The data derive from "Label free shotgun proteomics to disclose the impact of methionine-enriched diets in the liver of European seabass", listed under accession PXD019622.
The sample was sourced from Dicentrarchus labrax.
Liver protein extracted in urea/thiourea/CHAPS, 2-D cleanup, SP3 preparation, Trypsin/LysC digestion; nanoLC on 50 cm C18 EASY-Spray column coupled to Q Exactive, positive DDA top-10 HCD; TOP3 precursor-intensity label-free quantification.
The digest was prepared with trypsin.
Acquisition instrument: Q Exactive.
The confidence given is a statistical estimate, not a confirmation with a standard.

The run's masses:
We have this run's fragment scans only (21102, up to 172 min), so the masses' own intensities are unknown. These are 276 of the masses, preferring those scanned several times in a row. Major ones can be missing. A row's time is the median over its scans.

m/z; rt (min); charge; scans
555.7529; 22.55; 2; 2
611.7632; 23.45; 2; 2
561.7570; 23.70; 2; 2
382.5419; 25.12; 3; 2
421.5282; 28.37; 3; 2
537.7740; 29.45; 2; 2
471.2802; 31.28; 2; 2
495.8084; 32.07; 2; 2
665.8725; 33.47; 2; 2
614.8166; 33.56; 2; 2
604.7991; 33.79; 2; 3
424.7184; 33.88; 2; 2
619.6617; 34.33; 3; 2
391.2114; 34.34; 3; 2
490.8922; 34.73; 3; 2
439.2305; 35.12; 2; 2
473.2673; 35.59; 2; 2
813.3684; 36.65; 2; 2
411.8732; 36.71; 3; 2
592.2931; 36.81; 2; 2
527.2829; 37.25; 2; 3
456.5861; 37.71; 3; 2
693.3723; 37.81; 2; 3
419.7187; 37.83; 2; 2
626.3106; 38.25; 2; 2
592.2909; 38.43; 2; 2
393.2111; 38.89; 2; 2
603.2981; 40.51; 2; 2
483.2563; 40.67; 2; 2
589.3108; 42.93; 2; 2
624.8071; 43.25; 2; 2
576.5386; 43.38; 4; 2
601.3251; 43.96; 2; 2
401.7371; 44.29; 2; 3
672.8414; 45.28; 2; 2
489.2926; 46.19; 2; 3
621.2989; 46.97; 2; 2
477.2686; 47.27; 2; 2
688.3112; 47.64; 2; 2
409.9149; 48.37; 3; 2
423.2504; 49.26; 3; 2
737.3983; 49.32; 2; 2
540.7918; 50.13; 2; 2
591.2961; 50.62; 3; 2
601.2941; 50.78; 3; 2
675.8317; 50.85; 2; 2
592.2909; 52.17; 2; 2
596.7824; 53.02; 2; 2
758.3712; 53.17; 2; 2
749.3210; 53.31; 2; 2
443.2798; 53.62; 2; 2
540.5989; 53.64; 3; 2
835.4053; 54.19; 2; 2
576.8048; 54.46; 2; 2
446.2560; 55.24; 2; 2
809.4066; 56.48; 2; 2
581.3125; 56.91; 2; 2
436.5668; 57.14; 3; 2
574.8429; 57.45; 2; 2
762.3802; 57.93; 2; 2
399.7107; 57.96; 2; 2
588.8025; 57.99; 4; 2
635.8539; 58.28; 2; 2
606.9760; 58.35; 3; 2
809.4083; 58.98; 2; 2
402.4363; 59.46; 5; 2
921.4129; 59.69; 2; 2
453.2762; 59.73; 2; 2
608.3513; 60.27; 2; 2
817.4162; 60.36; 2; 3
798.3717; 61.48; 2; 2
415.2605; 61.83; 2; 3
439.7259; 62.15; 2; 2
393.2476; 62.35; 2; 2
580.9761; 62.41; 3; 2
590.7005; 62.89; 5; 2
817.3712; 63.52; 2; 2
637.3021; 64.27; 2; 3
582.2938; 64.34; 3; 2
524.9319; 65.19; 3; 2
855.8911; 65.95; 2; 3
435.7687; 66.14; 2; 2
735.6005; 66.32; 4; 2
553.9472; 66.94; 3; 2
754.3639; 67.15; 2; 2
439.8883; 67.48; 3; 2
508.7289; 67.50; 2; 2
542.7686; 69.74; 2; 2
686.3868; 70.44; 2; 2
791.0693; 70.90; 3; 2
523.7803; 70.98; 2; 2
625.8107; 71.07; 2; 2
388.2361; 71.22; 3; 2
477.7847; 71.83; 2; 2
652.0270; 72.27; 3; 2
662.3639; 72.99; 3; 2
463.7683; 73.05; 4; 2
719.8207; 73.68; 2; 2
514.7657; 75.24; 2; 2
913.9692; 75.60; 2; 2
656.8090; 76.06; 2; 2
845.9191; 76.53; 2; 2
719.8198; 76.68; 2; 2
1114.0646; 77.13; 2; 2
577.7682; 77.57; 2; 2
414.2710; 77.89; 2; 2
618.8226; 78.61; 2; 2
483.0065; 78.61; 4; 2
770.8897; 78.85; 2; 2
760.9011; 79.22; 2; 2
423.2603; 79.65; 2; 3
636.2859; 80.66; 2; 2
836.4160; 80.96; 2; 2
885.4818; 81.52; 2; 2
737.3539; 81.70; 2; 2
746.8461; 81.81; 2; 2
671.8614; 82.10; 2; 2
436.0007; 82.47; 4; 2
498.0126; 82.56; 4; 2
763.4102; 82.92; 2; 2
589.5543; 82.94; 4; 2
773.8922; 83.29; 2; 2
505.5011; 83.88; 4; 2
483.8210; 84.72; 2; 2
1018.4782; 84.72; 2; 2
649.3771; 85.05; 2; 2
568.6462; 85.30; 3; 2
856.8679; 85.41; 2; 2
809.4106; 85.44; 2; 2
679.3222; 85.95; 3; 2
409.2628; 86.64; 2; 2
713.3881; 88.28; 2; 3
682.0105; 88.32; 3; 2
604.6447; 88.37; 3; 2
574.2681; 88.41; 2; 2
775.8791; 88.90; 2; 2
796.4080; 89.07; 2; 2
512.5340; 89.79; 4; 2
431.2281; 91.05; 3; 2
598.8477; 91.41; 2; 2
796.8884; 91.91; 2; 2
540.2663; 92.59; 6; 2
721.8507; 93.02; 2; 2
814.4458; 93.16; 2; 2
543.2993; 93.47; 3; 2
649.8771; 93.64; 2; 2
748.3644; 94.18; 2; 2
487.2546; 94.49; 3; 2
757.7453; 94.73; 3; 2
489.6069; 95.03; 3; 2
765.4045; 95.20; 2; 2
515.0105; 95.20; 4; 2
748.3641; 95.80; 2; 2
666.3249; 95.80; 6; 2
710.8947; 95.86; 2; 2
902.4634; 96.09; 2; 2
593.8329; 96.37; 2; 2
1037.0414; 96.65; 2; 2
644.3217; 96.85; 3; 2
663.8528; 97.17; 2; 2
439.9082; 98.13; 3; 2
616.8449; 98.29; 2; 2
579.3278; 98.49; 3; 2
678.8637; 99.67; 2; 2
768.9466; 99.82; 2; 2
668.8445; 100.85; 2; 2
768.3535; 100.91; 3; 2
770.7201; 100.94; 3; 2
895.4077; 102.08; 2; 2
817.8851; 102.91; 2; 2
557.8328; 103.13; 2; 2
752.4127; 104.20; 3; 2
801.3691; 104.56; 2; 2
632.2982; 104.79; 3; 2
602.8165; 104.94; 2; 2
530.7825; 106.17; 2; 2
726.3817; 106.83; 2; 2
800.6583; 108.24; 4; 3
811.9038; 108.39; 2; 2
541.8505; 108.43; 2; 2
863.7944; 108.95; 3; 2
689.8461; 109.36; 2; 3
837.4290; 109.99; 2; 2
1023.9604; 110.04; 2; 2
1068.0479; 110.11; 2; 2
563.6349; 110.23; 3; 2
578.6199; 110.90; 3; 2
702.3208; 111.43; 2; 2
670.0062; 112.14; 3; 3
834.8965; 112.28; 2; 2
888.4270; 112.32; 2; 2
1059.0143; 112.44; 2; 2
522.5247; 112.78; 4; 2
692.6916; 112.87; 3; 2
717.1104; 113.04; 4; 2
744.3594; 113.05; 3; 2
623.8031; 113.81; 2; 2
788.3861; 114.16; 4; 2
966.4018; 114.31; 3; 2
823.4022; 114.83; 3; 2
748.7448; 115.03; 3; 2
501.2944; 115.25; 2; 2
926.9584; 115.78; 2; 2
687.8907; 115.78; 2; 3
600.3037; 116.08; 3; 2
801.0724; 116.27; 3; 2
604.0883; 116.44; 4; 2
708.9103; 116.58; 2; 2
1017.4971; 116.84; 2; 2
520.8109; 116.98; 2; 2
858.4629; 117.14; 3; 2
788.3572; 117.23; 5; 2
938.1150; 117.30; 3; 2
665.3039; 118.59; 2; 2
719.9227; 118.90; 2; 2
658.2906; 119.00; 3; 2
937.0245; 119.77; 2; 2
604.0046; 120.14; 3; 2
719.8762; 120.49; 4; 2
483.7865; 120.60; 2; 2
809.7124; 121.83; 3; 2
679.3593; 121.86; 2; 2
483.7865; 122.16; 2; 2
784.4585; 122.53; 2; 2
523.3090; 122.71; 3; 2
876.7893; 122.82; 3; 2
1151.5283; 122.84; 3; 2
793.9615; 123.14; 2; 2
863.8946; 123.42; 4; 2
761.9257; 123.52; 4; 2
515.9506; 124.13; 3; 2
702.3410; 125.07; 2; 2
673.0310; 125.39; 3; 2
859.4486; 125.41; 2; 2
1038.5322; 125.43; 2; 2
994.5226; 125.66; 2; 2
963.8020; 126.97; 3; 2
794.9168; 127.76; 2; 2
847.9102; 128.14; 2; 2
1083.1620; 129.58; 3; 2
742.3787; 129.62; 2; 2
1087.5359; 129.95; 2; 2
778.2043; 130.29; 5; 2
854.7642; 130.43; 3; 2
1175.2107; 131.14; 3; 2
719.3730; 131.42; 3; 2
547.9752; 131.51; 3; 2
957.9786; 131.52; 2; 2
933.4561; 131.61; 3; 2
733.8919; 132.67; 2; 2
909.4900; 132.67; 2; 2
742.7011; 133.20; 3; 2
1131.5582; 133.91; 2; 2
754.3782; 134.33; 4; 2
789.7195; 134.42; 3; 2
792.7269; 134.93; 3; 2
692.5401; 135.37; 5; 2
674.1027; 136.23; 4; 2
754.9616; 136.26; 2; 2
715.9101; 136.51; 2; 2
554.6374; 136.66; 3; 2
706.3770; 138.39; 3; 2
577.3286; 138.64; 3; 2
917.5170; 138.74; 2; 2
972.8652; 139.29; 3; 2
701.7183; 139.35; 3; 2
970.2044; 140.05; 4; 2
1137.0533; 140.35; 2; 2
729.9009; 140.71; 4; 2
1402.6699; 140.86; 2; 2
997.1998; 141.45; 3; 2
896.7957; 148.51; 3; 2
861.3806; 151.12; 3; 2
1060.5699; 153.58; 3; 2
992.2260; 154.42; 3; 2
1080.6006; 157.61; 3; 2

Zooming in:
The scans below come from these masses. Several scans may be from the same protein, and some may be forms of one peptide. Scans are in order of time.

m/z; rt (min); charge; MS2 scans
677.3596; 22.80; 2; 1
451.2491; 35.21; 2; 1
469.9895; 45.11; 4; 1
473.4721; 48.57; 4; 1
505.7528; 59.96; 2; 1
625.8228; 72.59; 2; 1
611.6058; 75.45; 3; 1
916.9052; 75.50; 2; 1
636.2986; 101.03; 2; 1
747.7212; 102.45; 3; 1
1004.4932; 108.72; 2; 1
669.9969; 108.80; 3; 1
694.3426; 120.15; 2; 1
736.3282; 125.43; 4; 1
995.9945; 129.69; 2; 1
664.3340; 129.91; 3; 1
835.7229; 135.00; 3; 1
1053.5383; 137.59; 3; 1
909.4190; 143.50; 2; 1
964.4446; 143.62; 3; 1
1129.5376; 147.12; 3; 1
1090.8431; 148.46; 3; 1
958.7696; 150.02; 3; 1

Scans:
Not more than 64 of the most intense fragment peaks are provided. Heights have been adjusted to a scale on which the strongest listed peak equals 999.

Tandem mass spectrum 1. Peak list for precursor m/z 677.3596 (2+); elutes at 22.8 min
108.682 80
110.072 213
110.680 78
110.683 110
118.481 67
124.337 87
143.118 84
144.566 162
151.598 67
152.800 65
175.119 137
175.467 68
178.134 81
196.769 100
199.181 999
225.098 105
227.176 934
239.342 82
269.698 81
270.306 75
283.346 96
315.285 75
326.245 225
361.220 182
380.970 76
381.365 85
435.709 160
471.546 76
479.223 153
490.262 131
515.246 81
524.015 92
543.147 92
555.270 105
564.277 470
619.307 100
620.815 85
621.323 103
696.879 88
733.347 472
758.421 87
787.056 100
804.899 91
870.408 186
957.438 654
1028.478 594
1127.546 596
Top candidate: IIVASHNEESVR
Confidence: 99%
What each peak is: 199.181 (a2), 227.176 (b2), 957.438 (y8), 1127.546 (y10), 1028.478 (y9), 733.347 (y6), 564.277 (y10²⁺), 326.245 (b3), 110.072 (immonium H), 870.408 (y7), 361.220 (y3), 435.709 (y7²⁺), 479.223 (y8²⁺), 175.119 (y1), 490.262 (y4), 225.098 (internal SH), 555.270 (y10-H2O²⁺), 619.307 (y5), 620.815 (y11²⁺)

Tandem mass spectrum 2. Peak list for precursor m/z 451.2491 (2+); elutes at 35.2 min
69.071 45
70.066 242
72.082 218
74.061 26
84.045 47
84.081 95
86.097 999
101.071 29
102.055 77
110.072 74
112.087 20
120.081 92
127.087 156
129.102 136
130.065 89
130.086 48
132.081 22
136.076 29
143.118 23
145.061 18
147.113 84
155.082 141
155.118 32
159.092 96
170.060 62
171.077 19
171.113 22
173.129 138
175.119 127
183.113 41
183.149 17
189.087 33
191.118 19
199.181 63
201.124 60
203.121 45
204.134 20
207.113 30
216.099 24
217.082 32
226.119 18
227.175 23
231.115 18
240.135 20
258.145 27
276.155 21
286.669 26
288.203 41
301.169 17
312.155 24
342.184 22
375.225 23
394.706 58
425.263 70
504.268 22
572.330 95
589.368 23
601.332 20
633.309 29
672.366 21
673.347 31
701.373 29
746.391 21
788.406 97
Top candidate: ISEFHLR
Confidence: 95%
What each peak is: 86.097 (immonium L/I), 173.129 (a2), 175.119 (y1), 788.406 (y6), 572.330 (y4), 120.081 (immonium F), 102.055 (immonium E), 110.072 (immonium H), 425.263 (y3), 201.124 (b2), 394.706 (y6²⁺), 84.045 (immonium E-H2O), 288.203 (y2), 183.113 (b2-H2O), 189.087 (internal SE-CO), 217.082 (internal SE), 701.373 (y5), 286.669 (y4²⁺), 312.155 (b3-H2O), 342.184 (y5-H2O²⁺), 112.087 (immonium R-NH3)
Looks chimeric with: GPLEEVEK, 2+, precursor 450.74. Ions: 147.113 (y1), 155.082 (b2), 276.155 (y2), 375.225 (y3), 504.268 (y4), 633.309 (y5), 746.391 (y6)

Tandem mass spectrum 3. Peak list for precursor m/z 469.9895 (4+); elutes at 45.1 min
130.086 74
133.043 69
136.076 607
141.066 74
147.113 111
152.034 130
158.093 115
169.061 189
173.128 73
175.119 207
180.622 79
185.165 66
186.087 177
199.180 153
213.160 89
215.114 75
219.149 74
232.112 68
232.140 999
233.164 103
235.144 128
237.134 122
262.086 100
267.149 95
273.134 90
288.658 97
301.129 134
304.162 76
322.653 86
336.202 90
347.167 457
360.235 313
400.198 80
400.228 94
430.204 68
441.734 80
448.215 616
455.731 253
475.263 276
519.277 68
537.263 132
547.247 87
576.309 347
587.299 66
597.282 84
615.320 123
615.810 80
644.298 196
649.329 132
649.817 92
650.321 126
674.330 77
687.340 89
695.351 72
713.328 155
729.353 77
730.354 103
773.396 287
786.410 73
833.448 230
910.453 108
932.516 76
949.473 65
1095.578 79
Top candidate: KGQTC(cam)VVHYVGSLTDGR
Confidence: 90%
What each peak is: 232.140 (y2), 448.215 (y4), 136.076 (immonium Y), 347.167 (y3), 773.396 (b7), 455.731 (b8²⁺), 175.119 (y1), 186.087 (internal GQ), 301.129 (internal HY), 537.263 (b9²⁺), 650.321 (b12-H2O²⁺ 13C), 237.134 (internal VH), 158.093 (y1-NH3), 910.453 (b8), 262.086 (internal TC(cam)), 649.817 (b12-H2O²⁺), 336.202 (internal VVH), 273.134 (internal HY-CO), 687.340 (y7-H2O), 400.198 (internal VHY), 674.330 (b6), 215.114 (y2-NH3), 786.410 (y8-H2O), 133.043 (immonium C(cam)), 430.204 (y4-H2O), 949.473 (y9-H2O)

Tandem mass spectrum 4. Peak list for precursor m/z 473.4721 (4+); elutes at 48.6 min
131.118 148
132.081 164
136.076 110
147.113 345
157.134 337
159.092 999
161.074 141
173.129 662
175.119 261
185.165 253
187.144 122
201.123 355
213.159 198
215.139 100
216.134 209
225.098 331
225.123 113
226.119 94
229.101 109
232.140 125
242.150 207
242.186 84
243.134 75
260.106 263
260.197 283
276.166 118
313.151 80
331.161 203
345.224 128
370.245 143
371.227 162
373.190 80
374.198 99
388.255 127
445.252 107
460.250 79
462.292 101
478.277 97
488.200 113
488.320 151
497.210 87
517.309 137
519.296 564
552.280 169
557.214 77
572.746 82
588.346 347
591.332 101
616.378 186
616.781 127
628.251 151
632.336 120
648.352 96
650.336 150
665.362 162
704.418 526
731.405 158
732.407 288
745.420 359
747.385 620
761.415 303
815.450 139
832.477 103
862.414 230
Top candidate: MSHSNAWSKDPMMQLK
Confidence: 99%
What each peak is: 159.092 (immonium W), 747.385 (y6), 519.296 (y4), 147.113 (y1), 260.197 (y2), 862.414 (y7), 331.161 (internal SKD), 371.227 (y3-NH3), 628.251 (b6), 650.336 (y5), 370.245 (y3-H2O), 388.255 (y3), 488.200 (internal PMMQ), 374.198 (y6²⁺), 242.186 (y2-H2O), 572.746 (b10²⁺), 373.190 (internal MQL), 313.151 (internal SKD-H2O), 557.214 (b5)

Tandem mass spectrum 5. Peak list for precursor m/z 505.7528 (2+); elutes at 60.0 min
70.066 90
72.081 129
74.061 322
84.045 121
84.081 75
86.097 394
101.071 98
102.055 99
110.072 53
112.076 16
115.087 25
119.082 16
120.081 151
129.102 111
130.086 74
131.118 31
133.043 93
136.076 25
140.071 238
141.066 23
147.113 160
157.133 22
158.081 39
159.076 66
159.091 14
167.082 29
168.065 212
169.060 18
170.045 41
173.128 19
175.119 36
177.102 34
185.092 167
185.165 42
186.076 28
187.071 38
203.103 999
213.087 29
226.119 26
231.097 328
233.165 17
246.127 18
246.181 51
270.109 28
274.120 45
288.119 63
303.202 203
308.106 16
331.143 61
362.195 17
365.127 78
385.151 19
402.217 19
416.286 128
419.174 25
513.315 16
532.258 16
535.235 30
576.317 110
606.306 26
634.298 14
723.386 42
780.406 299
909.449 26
Top candidate: TEGFC(cam)LGVK
Confidence: 99%
What each peak is: 203.103 (a2), 86.097 (immonium L/I), 231.097 (b2), 74.061 (a1), 780.406 (y7), 303.202 (y3), 147.113 (y1), 120.081 (immonium F), 72.081 (immonium V), 416.286 (y4), 84.045 (immonium E-H2O), 129.102 (y1-H2O), 576.317 (y5), 102.055 (immonium E), 133.043 (immonium C(cam)), 365.127 (internal GFC(cam)), 84.081 (immonium K-NH3), 130.086 (y1-NH3), 159.076 (internal EG-CO), 288.119 (b3), 331.143 (internal C(cam)LG), 246.181 (y2), 274.120 (internal C(cam)L), 723.386 (y6), 187.071 (internal EG), 213.087 (b2-H2O), 270.109 (b3-H2O), 909.449 (y8), 246.127 (internal C(cam)L-CO), 169.060 (internal EG-H2O), 362.195 (y6²⁺), 308.106 (internal FC(cam))

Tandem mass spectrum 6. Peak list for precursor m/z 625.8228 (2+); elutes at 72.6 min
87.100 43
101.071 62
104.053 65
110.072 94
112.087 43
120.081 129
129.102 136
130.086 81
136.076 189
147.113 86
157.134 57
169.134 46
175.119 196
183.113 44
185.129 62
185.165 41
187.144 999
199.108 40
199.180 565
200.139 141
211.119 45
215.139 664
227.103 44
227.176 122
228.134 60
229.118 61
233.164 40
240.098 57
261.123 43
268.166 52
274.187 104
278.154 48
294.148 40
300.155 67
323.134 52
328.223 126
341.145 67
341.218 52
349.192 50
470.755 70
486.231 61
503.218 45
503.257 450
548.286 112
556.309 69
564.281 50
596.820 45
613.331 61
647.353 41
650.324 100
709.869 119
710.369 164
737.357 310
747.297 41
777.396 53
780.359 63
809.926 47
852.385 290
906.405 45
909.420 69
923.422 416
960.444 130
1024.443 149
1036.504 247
Top candidate: TLLADSFPSSGR
Confidence: 99%
What each peak is: 187.144 (a2), 215.139 (b2), 199.180 (internal LL-CO), 503.257 (y5), 923.422 (y9), 737.357 (y7), 852.385 (y8), 1036.504 (y10), 175.119 (y1), 120.081 (immonium F), 328.223 (b3), 227.176 (internal LL), 650.324 (y6), 300.155 (internal LAD), 185.129 (internal LA), 486.231 (y5-NH3), 157.134 (internal LA-CO), 112.087 (immonium R-NH3)

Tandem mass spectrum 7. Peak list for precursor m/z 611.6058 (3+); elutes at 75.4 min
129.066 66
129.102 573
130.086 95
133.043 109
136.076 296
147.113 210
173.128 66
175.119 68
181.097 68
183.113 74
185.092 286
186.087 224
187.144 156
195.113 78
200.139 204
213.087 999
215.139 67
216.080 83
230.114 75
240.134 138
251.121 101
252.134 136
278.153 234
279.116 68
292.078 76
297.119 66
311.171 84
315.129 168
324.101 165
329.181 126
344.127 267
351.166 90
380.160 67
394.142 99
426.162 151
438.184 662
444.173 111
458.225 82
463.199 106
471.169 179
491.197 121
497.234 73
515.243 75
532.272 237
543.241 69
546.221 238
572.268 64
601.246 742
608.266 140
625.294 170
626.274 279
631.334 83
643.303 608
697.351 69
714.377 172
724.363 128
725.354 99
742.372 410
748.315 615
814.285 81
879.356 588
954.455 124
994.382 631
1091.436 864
Top candidate: AKEEGQVPDMFYC(cam)MK
Confidence: 99%
What each peak is: 213.087 (internal PD), 1091.436 (y8), 601.246 (y4), 438.184 (y3), 994.382 (y7), 748.315 (y5), 643.303 (b6), 879.356 (y6), 129.102 (y1-H2O), 742.372 (b7), 136.076 (immonium Y), 185.092 (internal PD-CO), 626.274 (b6-NH3), 344.127 (internal PDM), 546.221 (y8²⁺), 278.153 (y2), 186.087 (internal GQ), 147.113 (y1), 200.139 (b2), 471.169 (internal FYC(cam)), 714.377 (a7), 625.294 (b6-H2O), 315.129 (internal EGQ), 324.101 (internal YC(cam)), 608.266 (b11-NH3²⁺), 724.363 (b7-H2O), 329.181 (b3), 954.455 (b9), 491.197 (internal PDMF), 444.173 (internal EEGQ), 133.043 (immonium C(cam)), 251.121 (internal MF-CO), 394.142 (internal DMF), 130.086 (y1-NH3), 311.171 (b3-H2O), 458.225 (b4), 814.285 (internal PDMFYC(cam)), 292.078 (internal C(cam)M), 515.243 (b5), 183.113 (b2-NH3), 497.234 (b5-H2O), 279.116 (internal MF), 297.119 (internal EGQ-H2O)

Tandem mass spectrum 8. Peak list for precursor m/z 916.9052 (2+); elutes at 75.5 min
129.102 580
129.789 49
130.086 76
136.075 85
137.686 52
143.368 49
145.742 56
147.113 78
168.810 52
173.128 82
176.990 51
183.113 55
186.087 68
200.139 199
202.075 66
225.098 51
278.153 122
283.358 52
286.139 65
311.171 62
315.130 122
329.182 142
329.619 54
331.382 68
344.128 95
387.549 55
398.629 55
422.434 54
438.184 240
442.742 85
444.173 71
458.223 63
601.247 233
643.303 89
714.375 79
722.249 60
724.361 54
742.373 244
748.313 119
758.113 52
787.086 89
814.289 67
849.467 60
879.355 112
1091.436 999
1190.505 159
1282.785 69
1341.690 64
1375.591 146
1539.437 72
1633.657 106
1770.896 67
Same neutral mass as scan 7, in a different charge state and at about the same time. Recurring here: scan 7's b7, y1, y2, y3, y4, y5, y6 and y8.
Top candidate: AKEEGQVPDMFYC(cam)MK
Confidence: 99%
What each peak is: 1091.436 (y8), 129.102 (y1-H2O), 742.373 (b7), 438.184 (y3), 601.247 (y4), 200.139 (b2), 1190.505 (y9), 1375.591 (y11), 329.182 (b3), 278.153 (y2), 315.130 (internal EGQ), 748.313 (y5), 879.355 (y6), 1633.657 (y13), 344.128 (internal PDM), 643.303 (b6), 136.075 (immonium Y), 714.375 (a7), 147.113 (y1), 130.086 (y1-NH3), 444.173 (internal EEGQ), 186.087 (internal GQ), 814.289 (internal PDMFYC(cam)), 458.223 (b4), 311.171 (b3-H2O), 183.113 (b2-NH3), 724.361 (b7-H2O)

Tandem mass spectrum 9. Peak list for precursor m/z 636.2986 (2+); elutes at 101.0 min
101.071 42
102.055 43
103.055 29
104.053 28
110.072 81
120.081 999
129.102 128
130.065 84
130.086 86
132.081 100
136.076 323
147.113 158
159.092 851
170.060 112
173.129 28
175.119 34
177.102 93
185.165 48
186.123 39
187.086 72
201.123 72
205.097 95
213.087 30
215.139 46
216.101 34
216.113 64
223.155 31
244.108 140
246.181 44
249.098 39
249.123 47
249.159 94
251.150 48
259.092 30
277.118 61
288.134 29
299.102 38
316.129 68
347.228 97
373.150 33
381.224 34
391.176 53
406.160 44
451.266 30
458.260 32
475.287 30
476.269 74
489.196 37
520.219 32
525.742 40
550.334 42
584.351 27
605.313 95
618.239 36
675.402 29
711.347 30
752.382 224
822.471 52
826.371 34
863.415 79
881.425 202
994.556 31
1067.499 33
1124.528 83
Top candidate: FGWEFEETVK
Confidence: 99%
What each peak is: 120.081 (immonium F), 159.092 (immonium W), 752.382 (y6), 881.425 (y7), 147.113 (y1), 244.108 (internal GW), 129.102 (y1-H2O), 347.228 (y3), 205.097 (b2), 605.313 (y5), 177.102 (a2), 130.086 (y1-NH3), 1124.528 (y9), 863.415 (y7-H2O), 476.269 (y4), 187.086 (b2-H2O), 201.123 (internal TV), 316.129 (internal WE), 216.113 (internal GW-CO), 277.118 (internal EF), 391.176 (b3), 249.123 (internal EF-CO), 406.160 (internal EFE), 246.181 (y2), 102.055 (immonium E), 525.742 (y8-NH3²⁺), 373.150 (internal GWE), 1067.499 (y8), 458.260 (y4-H2O), 520.219 (b4), 259.092 (internal EE), 288.134 (internal WE-CO), 173.129 (internal TV-CO)

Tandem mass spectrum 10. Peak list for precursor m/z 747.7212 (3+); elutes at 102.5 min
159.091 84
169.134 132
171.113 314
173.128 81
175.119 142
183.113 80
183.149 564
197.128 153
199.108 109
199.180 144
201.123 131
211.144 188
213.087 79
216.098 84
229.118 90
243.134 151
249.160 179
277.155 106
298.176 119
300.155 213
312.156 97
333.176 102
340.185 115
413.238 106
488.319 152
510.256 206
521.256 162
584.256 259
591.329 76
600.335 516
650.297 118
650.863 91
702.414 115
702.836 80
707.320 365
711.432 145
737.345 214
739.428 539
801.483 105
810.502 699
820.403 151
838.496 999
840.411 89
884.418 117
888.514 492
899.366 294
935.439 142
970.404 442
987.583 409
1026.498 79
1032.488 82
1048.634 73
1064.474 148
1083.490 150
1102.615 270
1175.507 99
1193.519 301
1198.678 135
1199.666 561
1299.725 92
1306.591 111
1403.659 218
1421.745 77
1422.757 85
Top candidate: GLRPMLAVPIEEDLGESTGEK
Confidence: 99%
What each peak is: 838.496 (b8), 810.502 (a8), 739.428 (b7), 707.320 (y7), 171.113 (b2), 1193.519 (y11), 584.256 (internal PIEED), 1403.659 (y13), 300.155 (internal LGE), 521.256 (y5), 820.403 (y8), 1064.474 (y10), 711.432 (a7), 935.439 (y9), 650.297 (y6), 340.185 (internal PIE), 1306.591 (y12), 333.176 (y3), 1175.507 (y11-H2O), 1422.757 (b13 13C), 1421.745 (b13), 1048.634 (b10)

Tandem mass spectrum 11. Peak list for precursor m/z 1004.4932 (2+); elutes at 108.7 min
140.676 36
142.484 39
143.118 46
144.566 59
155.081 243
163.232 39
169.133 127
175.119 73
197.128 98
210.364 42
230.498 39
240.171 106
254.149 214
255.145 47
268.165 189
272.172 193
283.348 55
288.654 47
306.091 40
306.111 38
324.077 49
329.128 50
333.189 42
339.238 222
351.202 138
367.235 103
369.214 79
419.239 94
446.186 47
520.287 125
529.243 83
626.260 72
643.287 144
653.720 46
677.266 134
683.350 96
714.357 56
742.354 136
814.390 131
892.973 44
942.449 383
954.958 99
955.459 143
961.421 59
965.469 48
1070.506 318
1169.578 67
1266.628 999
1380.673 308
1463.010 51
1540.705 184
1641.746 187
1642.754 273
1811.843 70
Top candidate: VPGITC(cam)NPVQGAMYTFPR
Confidence: 99%
What each peak is: 1266.628 (y11), 942.449 (y8), 1070.506 (y9), 1380.673 (y12), 1642.754 (y14 13C), 155.081 (internal PG), 339.238 (a4), 254.149 (b3), 272.172 (y2), 268.165 (internal PGI), 1641.746 (y14), 1540.705 (y13), 643.287 (internal PGITC(cam)N), 955.459 (y17²⁺ 13C), 742.354 (b7), 814.390 (y6), 169.133 (a2), 520.287 (y4), 367.235 (b4), 954.958 (y17²⁺), 197.128 (b2), 683.350 (y5), 419.239 (y3), 529.243 (internal PGITC(cam)), 369.214 (internal PGIT), 175.119 (y1), 1811.843 (y16), 1169.578 (y10), 714.357 (a7), 255.145 (y2-NH3)

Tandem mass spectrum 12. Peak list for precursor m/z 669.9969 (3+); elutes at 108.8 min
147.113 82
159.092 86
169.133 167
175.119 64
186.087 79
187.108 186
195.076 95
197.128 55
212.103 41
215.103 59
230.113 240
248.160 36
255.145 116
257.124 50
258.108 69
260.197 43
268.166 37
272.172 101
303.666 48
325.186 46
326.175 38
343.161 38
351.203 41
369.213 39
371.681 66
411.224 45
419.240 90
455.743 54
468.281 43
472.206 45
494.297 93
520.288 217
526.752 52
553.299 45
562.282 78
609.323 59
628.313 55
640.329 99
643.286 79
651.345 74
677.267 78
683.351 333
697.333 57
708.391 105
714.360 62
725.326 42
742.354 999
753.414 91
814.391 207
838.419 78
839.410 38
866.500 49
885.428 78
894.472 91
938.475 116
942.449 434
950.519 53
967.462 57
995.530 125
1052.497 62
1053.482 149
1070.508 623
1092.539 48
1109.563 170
Same neutral mass as scan 11, in a different charge state and at about the same time. Recurring here: that scan's y1, y2, y3, y4, y5, y6, y8 and y9.
Top candidate: VPGITC(cam)NPVQGAMYTFPR
Confidence: 99%
What each peak is: 742.354 (b7), 1070.508 (y9), 942.449 (y8), 683.351 (y5), 520.288 (y4), 814.391 (y6), 169.133 (a2), 1053.482 (y9-NH3), 255.145 (y2-NH3), 938.475 (b9), 272.172 (y2), 419.240 (y3), 643.286 (internal PGITC(cam)N), 186.087 (internal QG), 885.428 (y7), 175.119 (y1), 1052.497 (y9-H2O), 714.360 (a7), 197.128 (b2), 628.313 (b6), 526.752 (y9-H2O²⁺), 257.124 (internal QGA), 325.186 (internal PVQ), 468.281 (b5), 725.326 (b7-NH3), 212.103 (internal NP), 369.213 (internal PGIT), 839.410 (b8), 268.166 (internal PGI)

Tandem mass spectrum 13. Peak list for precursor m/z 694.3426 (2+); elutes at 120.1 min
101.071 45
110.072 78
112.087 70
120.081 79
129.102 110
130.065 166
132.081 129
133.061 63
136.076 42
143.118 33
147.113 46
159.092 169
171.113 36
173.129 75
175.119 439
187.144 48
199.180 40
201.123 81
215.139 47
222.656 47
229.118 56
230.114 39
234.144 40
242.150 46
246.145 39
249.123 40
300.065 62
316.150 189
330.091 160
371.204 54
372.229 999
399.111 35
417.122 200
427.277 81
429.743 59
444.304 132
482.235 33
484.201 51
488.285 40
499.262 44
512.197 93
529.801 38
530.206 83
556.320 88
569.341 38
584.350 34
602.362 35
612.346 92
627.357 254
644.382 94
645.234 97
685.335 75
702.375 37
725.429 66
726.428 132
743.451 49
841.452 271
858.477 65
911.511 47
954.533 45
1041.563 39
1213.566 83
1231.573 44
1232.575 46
Top candidate: C(pyrocam)WSLDVAELRR
Confidence: 75%
What each peak is: 372.229 (y6²⁺), 175.119 (y1), 841.452 (y7-NH3), 627.357 (y5-NH3), 417.122 (b3), 316.150 (internal SLD), 159.092 (immonium W), 330.091 (b2), 444.304 (y3), 726.428 (y6-NH3), 645.234 (b5), 644.382 (y5), 512.197 (b4-H2O), 556.320 (y4-NH3), 1213.566 (b10), 530.206 (b4), 201.123 (internal SL), 427.277 (y3-NH3), 173.129 (internal SL-CO), 685.335 (parent-H2O²⁺), 112.087 (immonium R-NH3), 858.477 (y7), 429.743 (y7²⁺), 229.118 (internal LD), 743.451 (y6), 954.533 (y8-NH3), 1041.563 (y9-NH3), 529.801 (y9²⁺), 171.113 (internal VA), 399.111 (b3-H2O), 143.118 (internal VA-CO)

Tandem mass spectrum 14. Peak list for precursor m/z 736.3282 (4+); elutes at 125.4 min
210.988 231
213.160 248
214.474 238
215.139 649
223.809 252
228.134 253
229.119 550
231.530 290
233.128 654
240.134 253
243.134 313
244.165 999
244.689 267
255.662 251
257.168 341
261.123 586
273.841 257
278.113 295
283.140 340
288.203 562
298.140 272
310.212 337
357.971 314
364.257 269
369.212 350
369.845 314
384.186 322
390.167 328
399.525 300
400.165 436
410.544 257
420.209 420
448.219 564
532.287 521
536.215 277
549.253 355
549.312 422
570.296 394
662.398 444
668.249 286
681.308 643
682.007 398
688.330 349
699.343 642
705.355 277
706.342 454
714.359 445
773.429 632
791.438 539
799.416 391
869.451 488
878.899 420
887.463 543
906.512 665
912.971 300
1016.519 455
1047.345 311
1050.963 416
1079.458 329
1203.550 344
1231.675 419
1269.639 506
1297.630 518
Top candidate: none found

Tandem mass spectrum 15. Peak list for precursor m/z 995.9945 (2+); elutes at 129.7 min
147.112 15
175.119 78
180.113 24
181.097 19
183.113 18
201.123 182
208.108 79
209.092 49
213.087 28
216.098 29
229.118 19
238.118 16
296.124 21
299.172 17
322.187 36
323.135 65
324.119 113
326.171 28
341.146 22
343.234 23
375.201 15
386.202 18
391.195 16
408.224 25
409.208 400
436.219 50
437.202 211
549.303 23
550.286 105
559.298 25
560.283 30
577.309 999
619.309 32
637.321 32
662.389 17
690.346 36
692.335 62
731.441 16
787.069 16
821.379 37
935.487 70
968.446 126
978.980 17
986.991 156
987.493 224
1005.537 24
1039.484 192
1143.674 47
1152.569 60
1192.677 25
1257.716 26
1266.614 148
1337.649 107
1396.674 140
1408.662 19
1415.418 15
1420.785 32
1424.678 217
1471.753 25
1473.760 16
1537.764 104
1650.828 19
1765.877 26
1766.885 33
Top candidate: QPDILSANLAFEDPSAFR
Confidence: 99%
What each peak is: 577.309 (y5), 987.493 (parent-NH3²⁺), 1424.678 (y13), 437.202 (b4-NH3), 1039.484 (y9), 201.123 (internal LS), 986.991 (parent-H2O²⁺), 1266.614 (y11), 1396.674 (b13-H2O), 968.446 (y8), 324.119 (b3-NH3), 1337.649 (y12), 550.286 (b5-NH3), 1537.764 (y14), 208.108 (b2-H2O), 175.119 (y1), 935.487 (b9-NH3), 323.135 (b3-H2O), 692.335 (y6), 1152.569 (y10), 436.219 (b4-H2O), 209.092 (b2-NH3), 821.379 (y7), 322.187 (y2), 1766.885 (y16 13C), 637.321 (b6-NH3), 560.283 (y5-NH3), 213.087 (internal PD), 326.171 (internal PDI), 1765.877 (y16), 559.298 (y5-H2O), 1005.537 (b10-H2O), 549.303 (b5-H2O), 341.146 (b3), 229.118 (internal DI), 183.113 (internal LS-H2O), 386.202 (internal LSAN), 299.172 (internal ANL)

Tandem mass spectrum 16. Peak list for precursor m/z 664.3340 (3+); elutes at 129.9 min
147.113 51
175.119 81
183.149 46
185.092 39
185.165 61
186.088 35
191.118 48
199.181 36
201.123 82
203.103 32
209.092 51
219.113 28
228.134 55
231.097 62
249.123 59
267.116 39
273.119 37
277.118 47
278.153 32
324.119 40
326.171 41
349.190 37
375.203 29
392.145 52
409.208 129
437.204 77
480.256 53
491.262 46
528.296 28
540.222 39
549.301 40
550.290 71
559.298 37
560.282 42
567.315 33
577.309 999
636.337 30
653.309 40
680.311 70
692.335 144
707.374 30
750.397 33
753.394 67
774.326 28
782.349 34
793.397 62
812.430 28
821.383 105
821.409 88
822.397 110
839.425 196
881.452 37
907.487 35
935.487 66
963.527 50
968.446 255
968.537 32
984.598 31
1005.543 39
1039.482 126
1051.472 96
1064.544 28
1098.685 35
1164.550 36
Same neutral mass as scan 15, at another charge and at about the same time. The peaks in common include scan 15's y1, y5, y6, y7, y8 and y9.
Top candidate: QPDILSANLAFEDPSAFR
Confidence: 99%
What each peak is: 577.309 (y5), 968.446 (y8), 839.425 (b8), 692.335 (y6), 1039.482 (y9), 822.397 (b8-NH3), 821.383 (y7), 821.409 (b8-H2O), 201.123 (internal LS), 175.119 (y1), 437.204 (b4-NH3), 550.290 (b5-NH3), 935.487 (b9-NH3), 249.123 (internal FE-CO), 228.134 (internal NL), 480.256 (y4), 392.145 (internal FED), 209.092 (b2-NH3), 191.118 (internal AF-CO), 277.118 (internal FE), 560.282 (y5-NH3), 326.171 (internal PDI), 549.301 (b5-H2O), 324.119 (b3-NH3), 185.092 (internal PS), 1005.543 (b10-H2O), 273.119 (internal SAN), 559.298 (y5-H2O), 186.088 (internal AN), 567.315 (b5), 636.337 (b6-H2O), 707.374 (b7-H2O), 219.113 (internal AF)
Looks chimeric with: KYSQFINFPIYVWASK, 3+, precursor 664.36. Ions: 147.113 (y1), 491.262 (y4), 753.394 (y6), 881.452 (b7), 963.527 (y8)

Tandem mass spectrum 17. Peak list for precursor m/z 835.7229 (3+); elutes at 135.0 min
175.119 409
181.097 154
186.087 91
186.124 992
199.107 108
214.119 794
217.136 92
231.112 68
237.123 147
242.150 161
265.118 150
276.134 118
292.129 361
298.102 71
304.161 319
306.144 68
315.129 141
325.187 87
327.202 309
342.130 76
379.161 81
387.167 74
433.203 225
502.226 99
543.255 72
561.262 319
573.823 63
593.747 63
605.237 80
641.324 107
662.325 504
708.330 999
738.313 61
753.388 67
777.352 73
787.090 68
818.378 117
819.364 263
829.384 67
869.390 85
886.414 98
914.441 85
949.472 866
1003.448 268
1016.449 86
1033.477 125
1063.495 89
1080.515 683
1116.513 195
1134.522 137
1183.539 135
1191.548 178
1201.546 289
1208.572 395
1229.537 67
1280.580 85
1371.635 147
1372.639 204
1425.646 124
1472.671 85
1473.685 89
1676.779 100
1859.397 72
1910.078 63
Top candidate: NVIGQEGMGFTYQMLQFQEER
Confidence: 99%
What each peak is: 708.330 (y5), 186.124 (a2), 949.472 (y7), 214.119 (b2), 1080.515 (y8), 175.119 (y1), 1208.572 (y9), 292.129 (internal YQ), 304.161 (y2), 561.262 (y4), 327.202 (b3), 819.364 (y6-NH3), 433.203 (y3), 1372.639 (y10 13C), 1116.513 (b11-H2O), 1191.548 (y9-NH3), 242.150 (internal LQ), 265.118 (internal TY), 237.123 (internal TY-CO), 1371.635 (y10), 315.129 (internal GQE), 1134.522 (b11), 1033.477 (b10), 1425.646 (b13), 276.134 (internal QF), 818.378 (y6-H2O), 641.324 (b6), 1676.779 (y13), 886.414 (b9), 186.087 (internal GQ), 1063.495 (y8-NH3), 1473.685 (y11 13C), 1016.449 (b10-NH3), 1472.671 (y11), 543.255 (y4-H2O), 306.144 (internal GFT), 829.384 (b8)

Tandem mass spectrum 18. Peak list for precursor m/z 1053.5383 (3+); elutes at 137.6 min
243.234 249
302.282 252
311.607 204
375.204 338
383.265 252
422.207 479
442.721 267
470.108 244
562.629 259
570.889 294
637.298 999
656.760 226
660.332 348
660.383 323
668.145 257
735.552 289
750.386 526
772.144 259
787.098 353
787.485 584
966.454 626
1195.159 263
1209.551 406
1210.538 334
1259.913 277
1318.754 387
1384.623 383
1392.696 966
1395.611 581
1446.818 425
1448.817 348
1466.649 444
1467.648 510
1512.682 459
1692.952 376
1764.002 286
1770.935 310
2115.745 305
Top candidate: GFSLLLRPTVYAQFVAGENESEISQSMGK
Confidence: 90%
What each peak is: 637.298 (y6), 966.454 (y9), 787.485 (b7), 1395.611 (y13), 750.386 (y7), 1467.648 (y14 13C), 422.207 (y4), 1466.649 (y14), 1446.818 (b13), 1209.551 (y11), 1318.754 (b12), 1692.952 (b15), 375.204 (internal QFV), 1764.002 (b16)

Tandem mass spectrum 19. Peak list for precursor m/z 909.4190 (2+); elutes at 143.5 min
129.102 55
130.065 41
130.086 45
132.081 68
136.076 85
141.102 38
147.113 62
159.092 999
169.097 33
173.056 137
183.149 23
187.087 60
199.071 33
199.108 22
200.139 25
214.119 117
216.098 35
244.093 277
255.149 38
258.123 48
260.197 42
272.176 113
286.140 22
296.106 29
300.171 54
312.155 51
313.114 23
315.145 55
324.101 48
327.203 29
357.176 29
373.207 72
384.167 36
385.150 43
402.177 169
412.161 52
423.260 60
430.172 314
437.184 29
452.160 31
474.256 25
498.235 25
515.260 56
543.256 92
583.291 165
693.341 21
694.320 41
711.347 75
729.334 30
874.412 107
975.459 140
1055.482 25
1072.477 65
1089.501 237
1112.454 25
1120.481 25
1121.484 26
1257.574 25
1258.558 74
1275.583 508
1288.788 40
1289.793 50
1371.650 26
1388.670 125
Top candidate: DGAWIWNTYQC(cam)YLK
Confidence: 99%
What each peak is: 159.092 (immonium W), 1275.583 (y9), 430.172 (b4), 244.093 (b3), 1089.501 (y8), 402.177 (a4), 583.291 (y4), 975.459 (y7), 173.056 (b2), 1388.670 (y10), 272.176 (internal WI-CO), 874.412 (y6), 543.256 (b5), 136.076 (immonium Y), 711.347 (y5), 1258.558 (y9-NH3), 1072.477 (y8-NH3), 147.113 (y1), 423.260 (y3), 515.260 (a5), 129.102 (y1-H2O), 315.145 (internal GAW), 300.171 (internal WI), 412.161 (b4-H2O), 258.123 (internal AW), 324.101 (internal C(cam)Y), 130.086 (y1-NH3), 260.197 (y2), 694.320 (y5-NH3), 216.098 (a3), 452.160 (internal YQC(cam)), 729.334 (b6), 296.106 (internal C(cam)Y-CO), 437.184 (internal C(cam)YL), 1371.650 (y10-NH3), 1257.574 (y9-H2O)

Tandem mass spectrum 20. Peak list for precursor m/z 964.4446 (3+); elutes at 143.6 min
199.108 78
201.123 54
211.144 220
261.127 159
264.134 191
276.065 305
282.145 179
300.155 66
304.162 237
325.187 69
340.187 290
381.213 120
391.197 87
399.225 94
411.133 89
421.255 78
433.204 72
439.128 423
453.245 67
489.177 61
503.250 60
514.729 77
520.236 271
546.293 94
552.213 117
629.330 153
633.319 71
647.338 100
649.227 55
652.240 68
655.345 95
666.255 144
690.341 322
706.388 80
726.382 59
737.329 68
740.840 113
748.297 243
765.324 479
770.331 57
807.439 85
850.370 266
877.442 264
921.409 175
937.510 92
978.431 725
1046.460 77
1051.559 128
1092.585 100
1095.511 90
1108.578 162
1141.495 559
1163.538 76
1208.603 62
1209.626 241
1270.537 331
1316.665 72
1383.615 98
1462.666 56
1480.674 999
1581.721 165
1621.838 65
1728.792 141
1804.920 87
Top candidate: C(cam)DYINVPTTVFTPLEYGAC(cam)GLSEER
Confidence: 99%
What each peak is: 1480.674 (y13), 978.431 (y9), 1141.495 (y10), 765.324 (b6), 439.128 (b3), 1270.537 (y11), 690.341 (y6), 276.065 (b2), 340.187 (internal PLE), 520.236 (y4), 850.370 (y7), 748.297 (b6-NH3), 304.162 (y2), 211.144 (internal PL), 282.145 (internal PTT-H2O), 921.409 (y8), 1581.721 (y14), 666.255 (b5), 1728.792 (y15), 552.213 (b4), 740.840 (y13²⁺), 647.338 (internal PTTVFT), 1383.615 (y12), 546.293 (internal PTTVF), 399.225 (internal VPTT), 411.133 (a3), 391.197 (internal YIN), 199.108 (internal PT), 1046.460 (b9-H2O), 1163.538 (b10), 433.204 (y3), 633.319 (y5), 737.329 (a6), 300.155 (internal PTT), 503.250 (internal PLEY), 1462.666 (y13-H2O), 649.227 (b5-NH3), 201.123 (internal TV)

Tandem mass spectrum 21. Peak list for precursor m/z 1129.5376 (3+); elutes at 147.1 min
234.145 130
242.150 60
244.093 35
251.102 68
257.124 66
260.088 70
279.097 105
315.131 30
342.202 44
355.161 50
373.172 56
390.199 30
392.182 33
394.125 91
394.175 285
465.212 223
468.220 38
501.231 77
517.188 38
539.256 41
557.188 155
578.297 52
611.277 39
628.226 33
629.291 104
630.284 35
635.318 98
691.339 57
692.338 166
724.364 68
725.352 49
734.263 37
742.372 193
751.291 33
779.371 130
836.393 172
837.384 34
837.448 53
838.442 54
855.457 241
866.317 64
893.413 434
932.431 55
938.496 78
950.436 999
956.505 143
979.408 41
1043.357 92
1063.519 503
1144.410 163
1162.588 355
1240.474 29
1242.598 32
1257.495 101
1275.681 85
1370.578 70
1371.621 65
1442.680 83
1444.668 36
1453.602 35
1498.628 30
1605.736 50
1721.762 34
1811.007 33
Top candidate: DGSLQQLLTGDNEAYDYDLIVIGGGSGGLAC(cam)SK
Confidence: 99%
What each peak is: 950.436 (y11), 1063.519 (y12), 893.413 (y10), 1162.588 (y13), 394.175 (y3), 855.457 (b8), 465.212 (y4), 742.372 (b7), 836.393 (y9), 692.338 (y7), 557.188 (internal YDYD), 956.505 (b9), 234.145 (y2), 779.371 (y8), 279.097 (internal YD), 629.291 (b6), 635.318 (y6), 394.125 (internal DYD), 1275.681 (y14), 1442.680 (b14), 938.496 (b9-H2O), 501.231 (b5), 260.088 (b3), 251.102 (internal YD-CO), 724.364 (b7-H2O), 257.124 (internal QQ), 242.150 (internal LQ), 373.172 (b4), 932.431 (y11-H2O), 837.448 (b8-H2O), 578.297 (y5), 355.161 (b4-H2O), 1605.736 (b15), 725.352 (b7-NH3), 342.202 (internal DLI), 611.277 (b6-H2O), 244.093 (internal NE), 392.182 (internal YDL), 1242.598 (b12), 315.131 (internal NEA)

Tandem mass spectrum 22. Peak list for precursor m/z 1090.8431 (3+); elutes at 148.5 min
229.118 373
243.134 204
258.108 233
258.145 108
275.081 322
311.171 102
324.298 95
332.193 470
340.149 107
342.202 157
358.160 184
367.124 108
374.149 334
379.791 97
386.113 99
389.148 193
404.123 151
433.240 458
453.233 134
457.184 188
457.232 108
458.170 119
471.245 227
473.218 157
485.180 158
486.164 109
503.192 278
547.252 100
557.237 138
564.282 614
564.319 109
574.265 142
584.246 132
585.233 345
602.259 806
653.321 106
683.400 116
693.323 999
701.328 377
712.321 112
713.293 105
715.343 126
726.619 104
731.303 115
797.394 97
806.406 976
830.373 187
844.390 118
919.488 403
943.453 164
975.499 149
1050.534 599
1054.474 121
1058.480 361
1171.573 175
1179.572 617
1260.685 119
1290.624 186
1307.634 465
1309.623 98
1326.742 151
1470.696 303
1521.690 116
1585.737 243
Top candidate: VEC(cam)NVVELDLIEDGTNYQEMLLEMTGQK
Confidence: 99%
What each peak is: 693.323 (y6), 806.406 (y7), 602.259 (b5), 1179.572 (y10), 564.282 (y5), 1050.534 (y9), 332.193 (y3), 1307.634 (y11), 433.240 (y4), 919.488 (y8), 701.328 (b6), 229.118 (b2), 1058.480 (b9), 585.233 (b5-NH3), 374.149 (internal C(cam)NV), 275.081 (internal C(cam)N), 1470.696 (y12), 503.192 (b4), 1585.737 (b14), 258.108 (internal QE), 471.245 (internal ELDL), 243.134 (internal EL), 389.148 (b3), 830.373 (b7), 358.160 (internal ELD), 1171.573 (b10), 943.453 (b8), 485.180 (b4-H2O), 473.218 (internal C(cam)NVV), 342.202 (internal VEL), 404.123 (internal EC(cam)N), 574.265 (a5), 584.246 (b5-H2O), 486.164 (b4-NH3), 258.145 (y2-NH3), 457.232 (internal VELD), 340.149 (internal ELD-H2O), 547.252 (y5-NH3), 386.113 (internal EC(cam)N-H2O)

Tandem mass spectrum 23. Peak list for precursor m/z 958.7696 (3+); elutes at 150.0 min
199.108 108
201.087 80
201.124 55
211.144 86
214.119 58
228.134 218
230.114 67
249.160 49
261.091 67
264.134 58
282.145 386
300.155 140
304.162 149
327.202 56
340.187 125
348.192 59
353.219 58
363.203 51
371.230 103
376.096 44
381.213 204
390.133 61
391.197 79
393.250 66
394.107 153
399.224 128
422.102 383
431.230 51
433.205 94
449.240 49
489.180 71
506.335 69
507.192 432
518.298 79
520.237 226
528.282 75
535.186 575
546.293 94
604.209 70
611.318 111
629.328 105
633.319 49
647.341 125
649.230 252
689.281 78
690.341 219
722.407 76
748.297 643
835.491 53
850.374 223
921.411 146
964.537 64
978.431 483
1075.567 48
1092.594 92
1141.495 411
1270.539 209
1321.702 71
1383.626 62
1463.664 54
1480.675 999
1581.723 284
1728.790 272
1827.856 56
Compared with scan 20, this peptide measures about 17.03 Da lighter. Shared peaks include that scan's y8, y9, y10, y11, y12, y13, y14 and y15. Shifted by that mass: scan 20's b3 to 422.102, b4 to 535.186, b5 to 649.230, b6 to 748.297.
Top candidate: C(pyrocam)DYINVPTTVFTPLEYGAC(cam)GLSEER
Confidence: 70%
What each peak is: 1480.675 (y13), 748.297 (b6), 535.186 (b4), 978.431 (y9), 507.192 (a4), 1141.495 (y10), 282.145 (internal PTT-H2O), 422.102 (b3), 1581.723 (y14), 1728.790 (y15), 649.230 (b5), 520.237 (y4), 850.374 (y7), 690.341 (y6), 228.134 (internal IN), 1270.539 (y11), 394.107 (a3), 304.162 (y2), 921.411 (y8), 300.155 (internal PTT), 399.224 (internal VPTT), 340.187 (internal PLE), 647.341 (internal PTTVFT), 199.108 (internal PT), 433.205 (y3), 546.293 (internal PTTVF), 211.144 (internal PL), 391.197 (internal YIN), 1383.626 (y12), 348.192 (internal TVF), 214.119 (internal NV), 1827.856 (y16), 327.202 (internal INV), 201.124 (internal TV), 633.319 (y5), 449.240 (internal TTVF)

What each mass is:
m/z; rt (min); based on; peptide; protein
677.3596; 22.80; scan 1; IIVASHNEESVR; PRODH2
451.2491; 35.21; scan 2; ISEFHLR; si:ch211-217a12.1
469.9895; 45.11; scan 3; KGQTC(cam)VVHYVGSLTDGR; fkbp1ab
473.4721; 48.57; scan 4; MSHSNAWSKDPMMQLK; PRODH2
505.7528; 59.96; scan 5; TEGFC(cam)LGVK; PRODH2
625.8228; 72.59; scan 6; TLLADSFPSSGR; Talin 1 (A0A8C4IDA6)
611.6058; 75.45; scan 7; AKEEGQVPDMFYC(cam)MK; si:ch211-217a12.1
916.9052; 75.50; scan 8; AKEEGQVPDMFYC(cam)MK; si:ch211-217a12.1
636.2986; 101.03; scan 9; FGWEFEETVK; thioredoxin-disulfide reductase (NADPH) (A0A8C4EY79)
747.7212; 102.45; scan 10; GLRPMLAVPIEEDLGESTGEK; PRODH2
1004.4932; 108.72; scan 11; VPGITC(cam)NPVQGAMYTFPR; si:ch211-217a12.1
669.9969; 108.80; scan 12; VPGITC(cam)NPVQGAMYTFPR; si:ch211-217a12.1
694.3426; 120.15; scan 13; C(pyrocam)WSLDVAELRR (uncertain); si:ch211-217a12.1, if the peptide is right
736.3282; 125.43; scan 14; unassigned; -
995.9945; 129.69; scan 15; QPDILSANLAFEDPSAFR; PRODH2
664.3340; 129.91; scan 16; QPDILSANLAFEDPSAFR; PRODH2
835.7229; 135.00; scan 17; NVIGQEGMGFTYQMLQFQEER; Zgc:85777 (A0A8P4FYT5)
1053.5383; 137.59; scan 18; GFSLLLRPTVYAQFVAGENESEISQSMGK; PRODH2
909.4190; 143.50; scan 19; DGAWIWNTYQC(cam)YLK; PRODH2
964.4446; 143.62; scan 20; C(cam)DYINVPTTVFTPLEYGAC(cam)GLSEER; thioredoxin-disulfide reductase (NADPH) (A0A8C4EY79)
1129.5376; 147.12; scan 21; DGSLQQLLTGDNEAYDYDLIVIGGGSGGLAC(cam)SK; thioredoxin-disulfide reductase (NADPH) (A0A8C4EY79)
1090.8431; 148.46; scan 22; VEC(cam)NVVELDLIEDGTNYQEMLLEMTGQK; thioredoxin-disulfide reductase (NADPH) (A0A8C4EY79)
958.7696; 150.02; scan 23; C(pyrocam)DYINVPTTVFTPLEYGAC(cam)GLSEER (uncertain); thioredoxin-disulfide reductase (NADPH) (A0A8C4EY79), if the peptide is right

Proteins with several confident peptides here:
- Scans 1, 4, 5, 10, 15, 16, 18 and 19: 7 peptides of Proline dehydrogenase (PRODH2, E6ZH40). These scans cover residues 32-49, 90-118, 123-143, 158-173, 269-282, 297-305 and 359-370 of its 462 residues.
- Scans 2, 7, 8, 11 and 12: 3 peptides of Alanine aminotransferase 1 (si:ch211-217a12.1, A0A8C4NQU9). These scans cover residues 453-470, 481-495 and 537-543 of its 549 residues. Scan 13 may belong here too.
- Scans 9, 20, 21 and 22: 4 peptides of thioredoxin-disulfide reductase (NADPH) (A0A8C4EY79). These scans cover residues 49-76, 100-132, 189-198 and 468-492 of its 602 residues. Scan 23 may belong here too.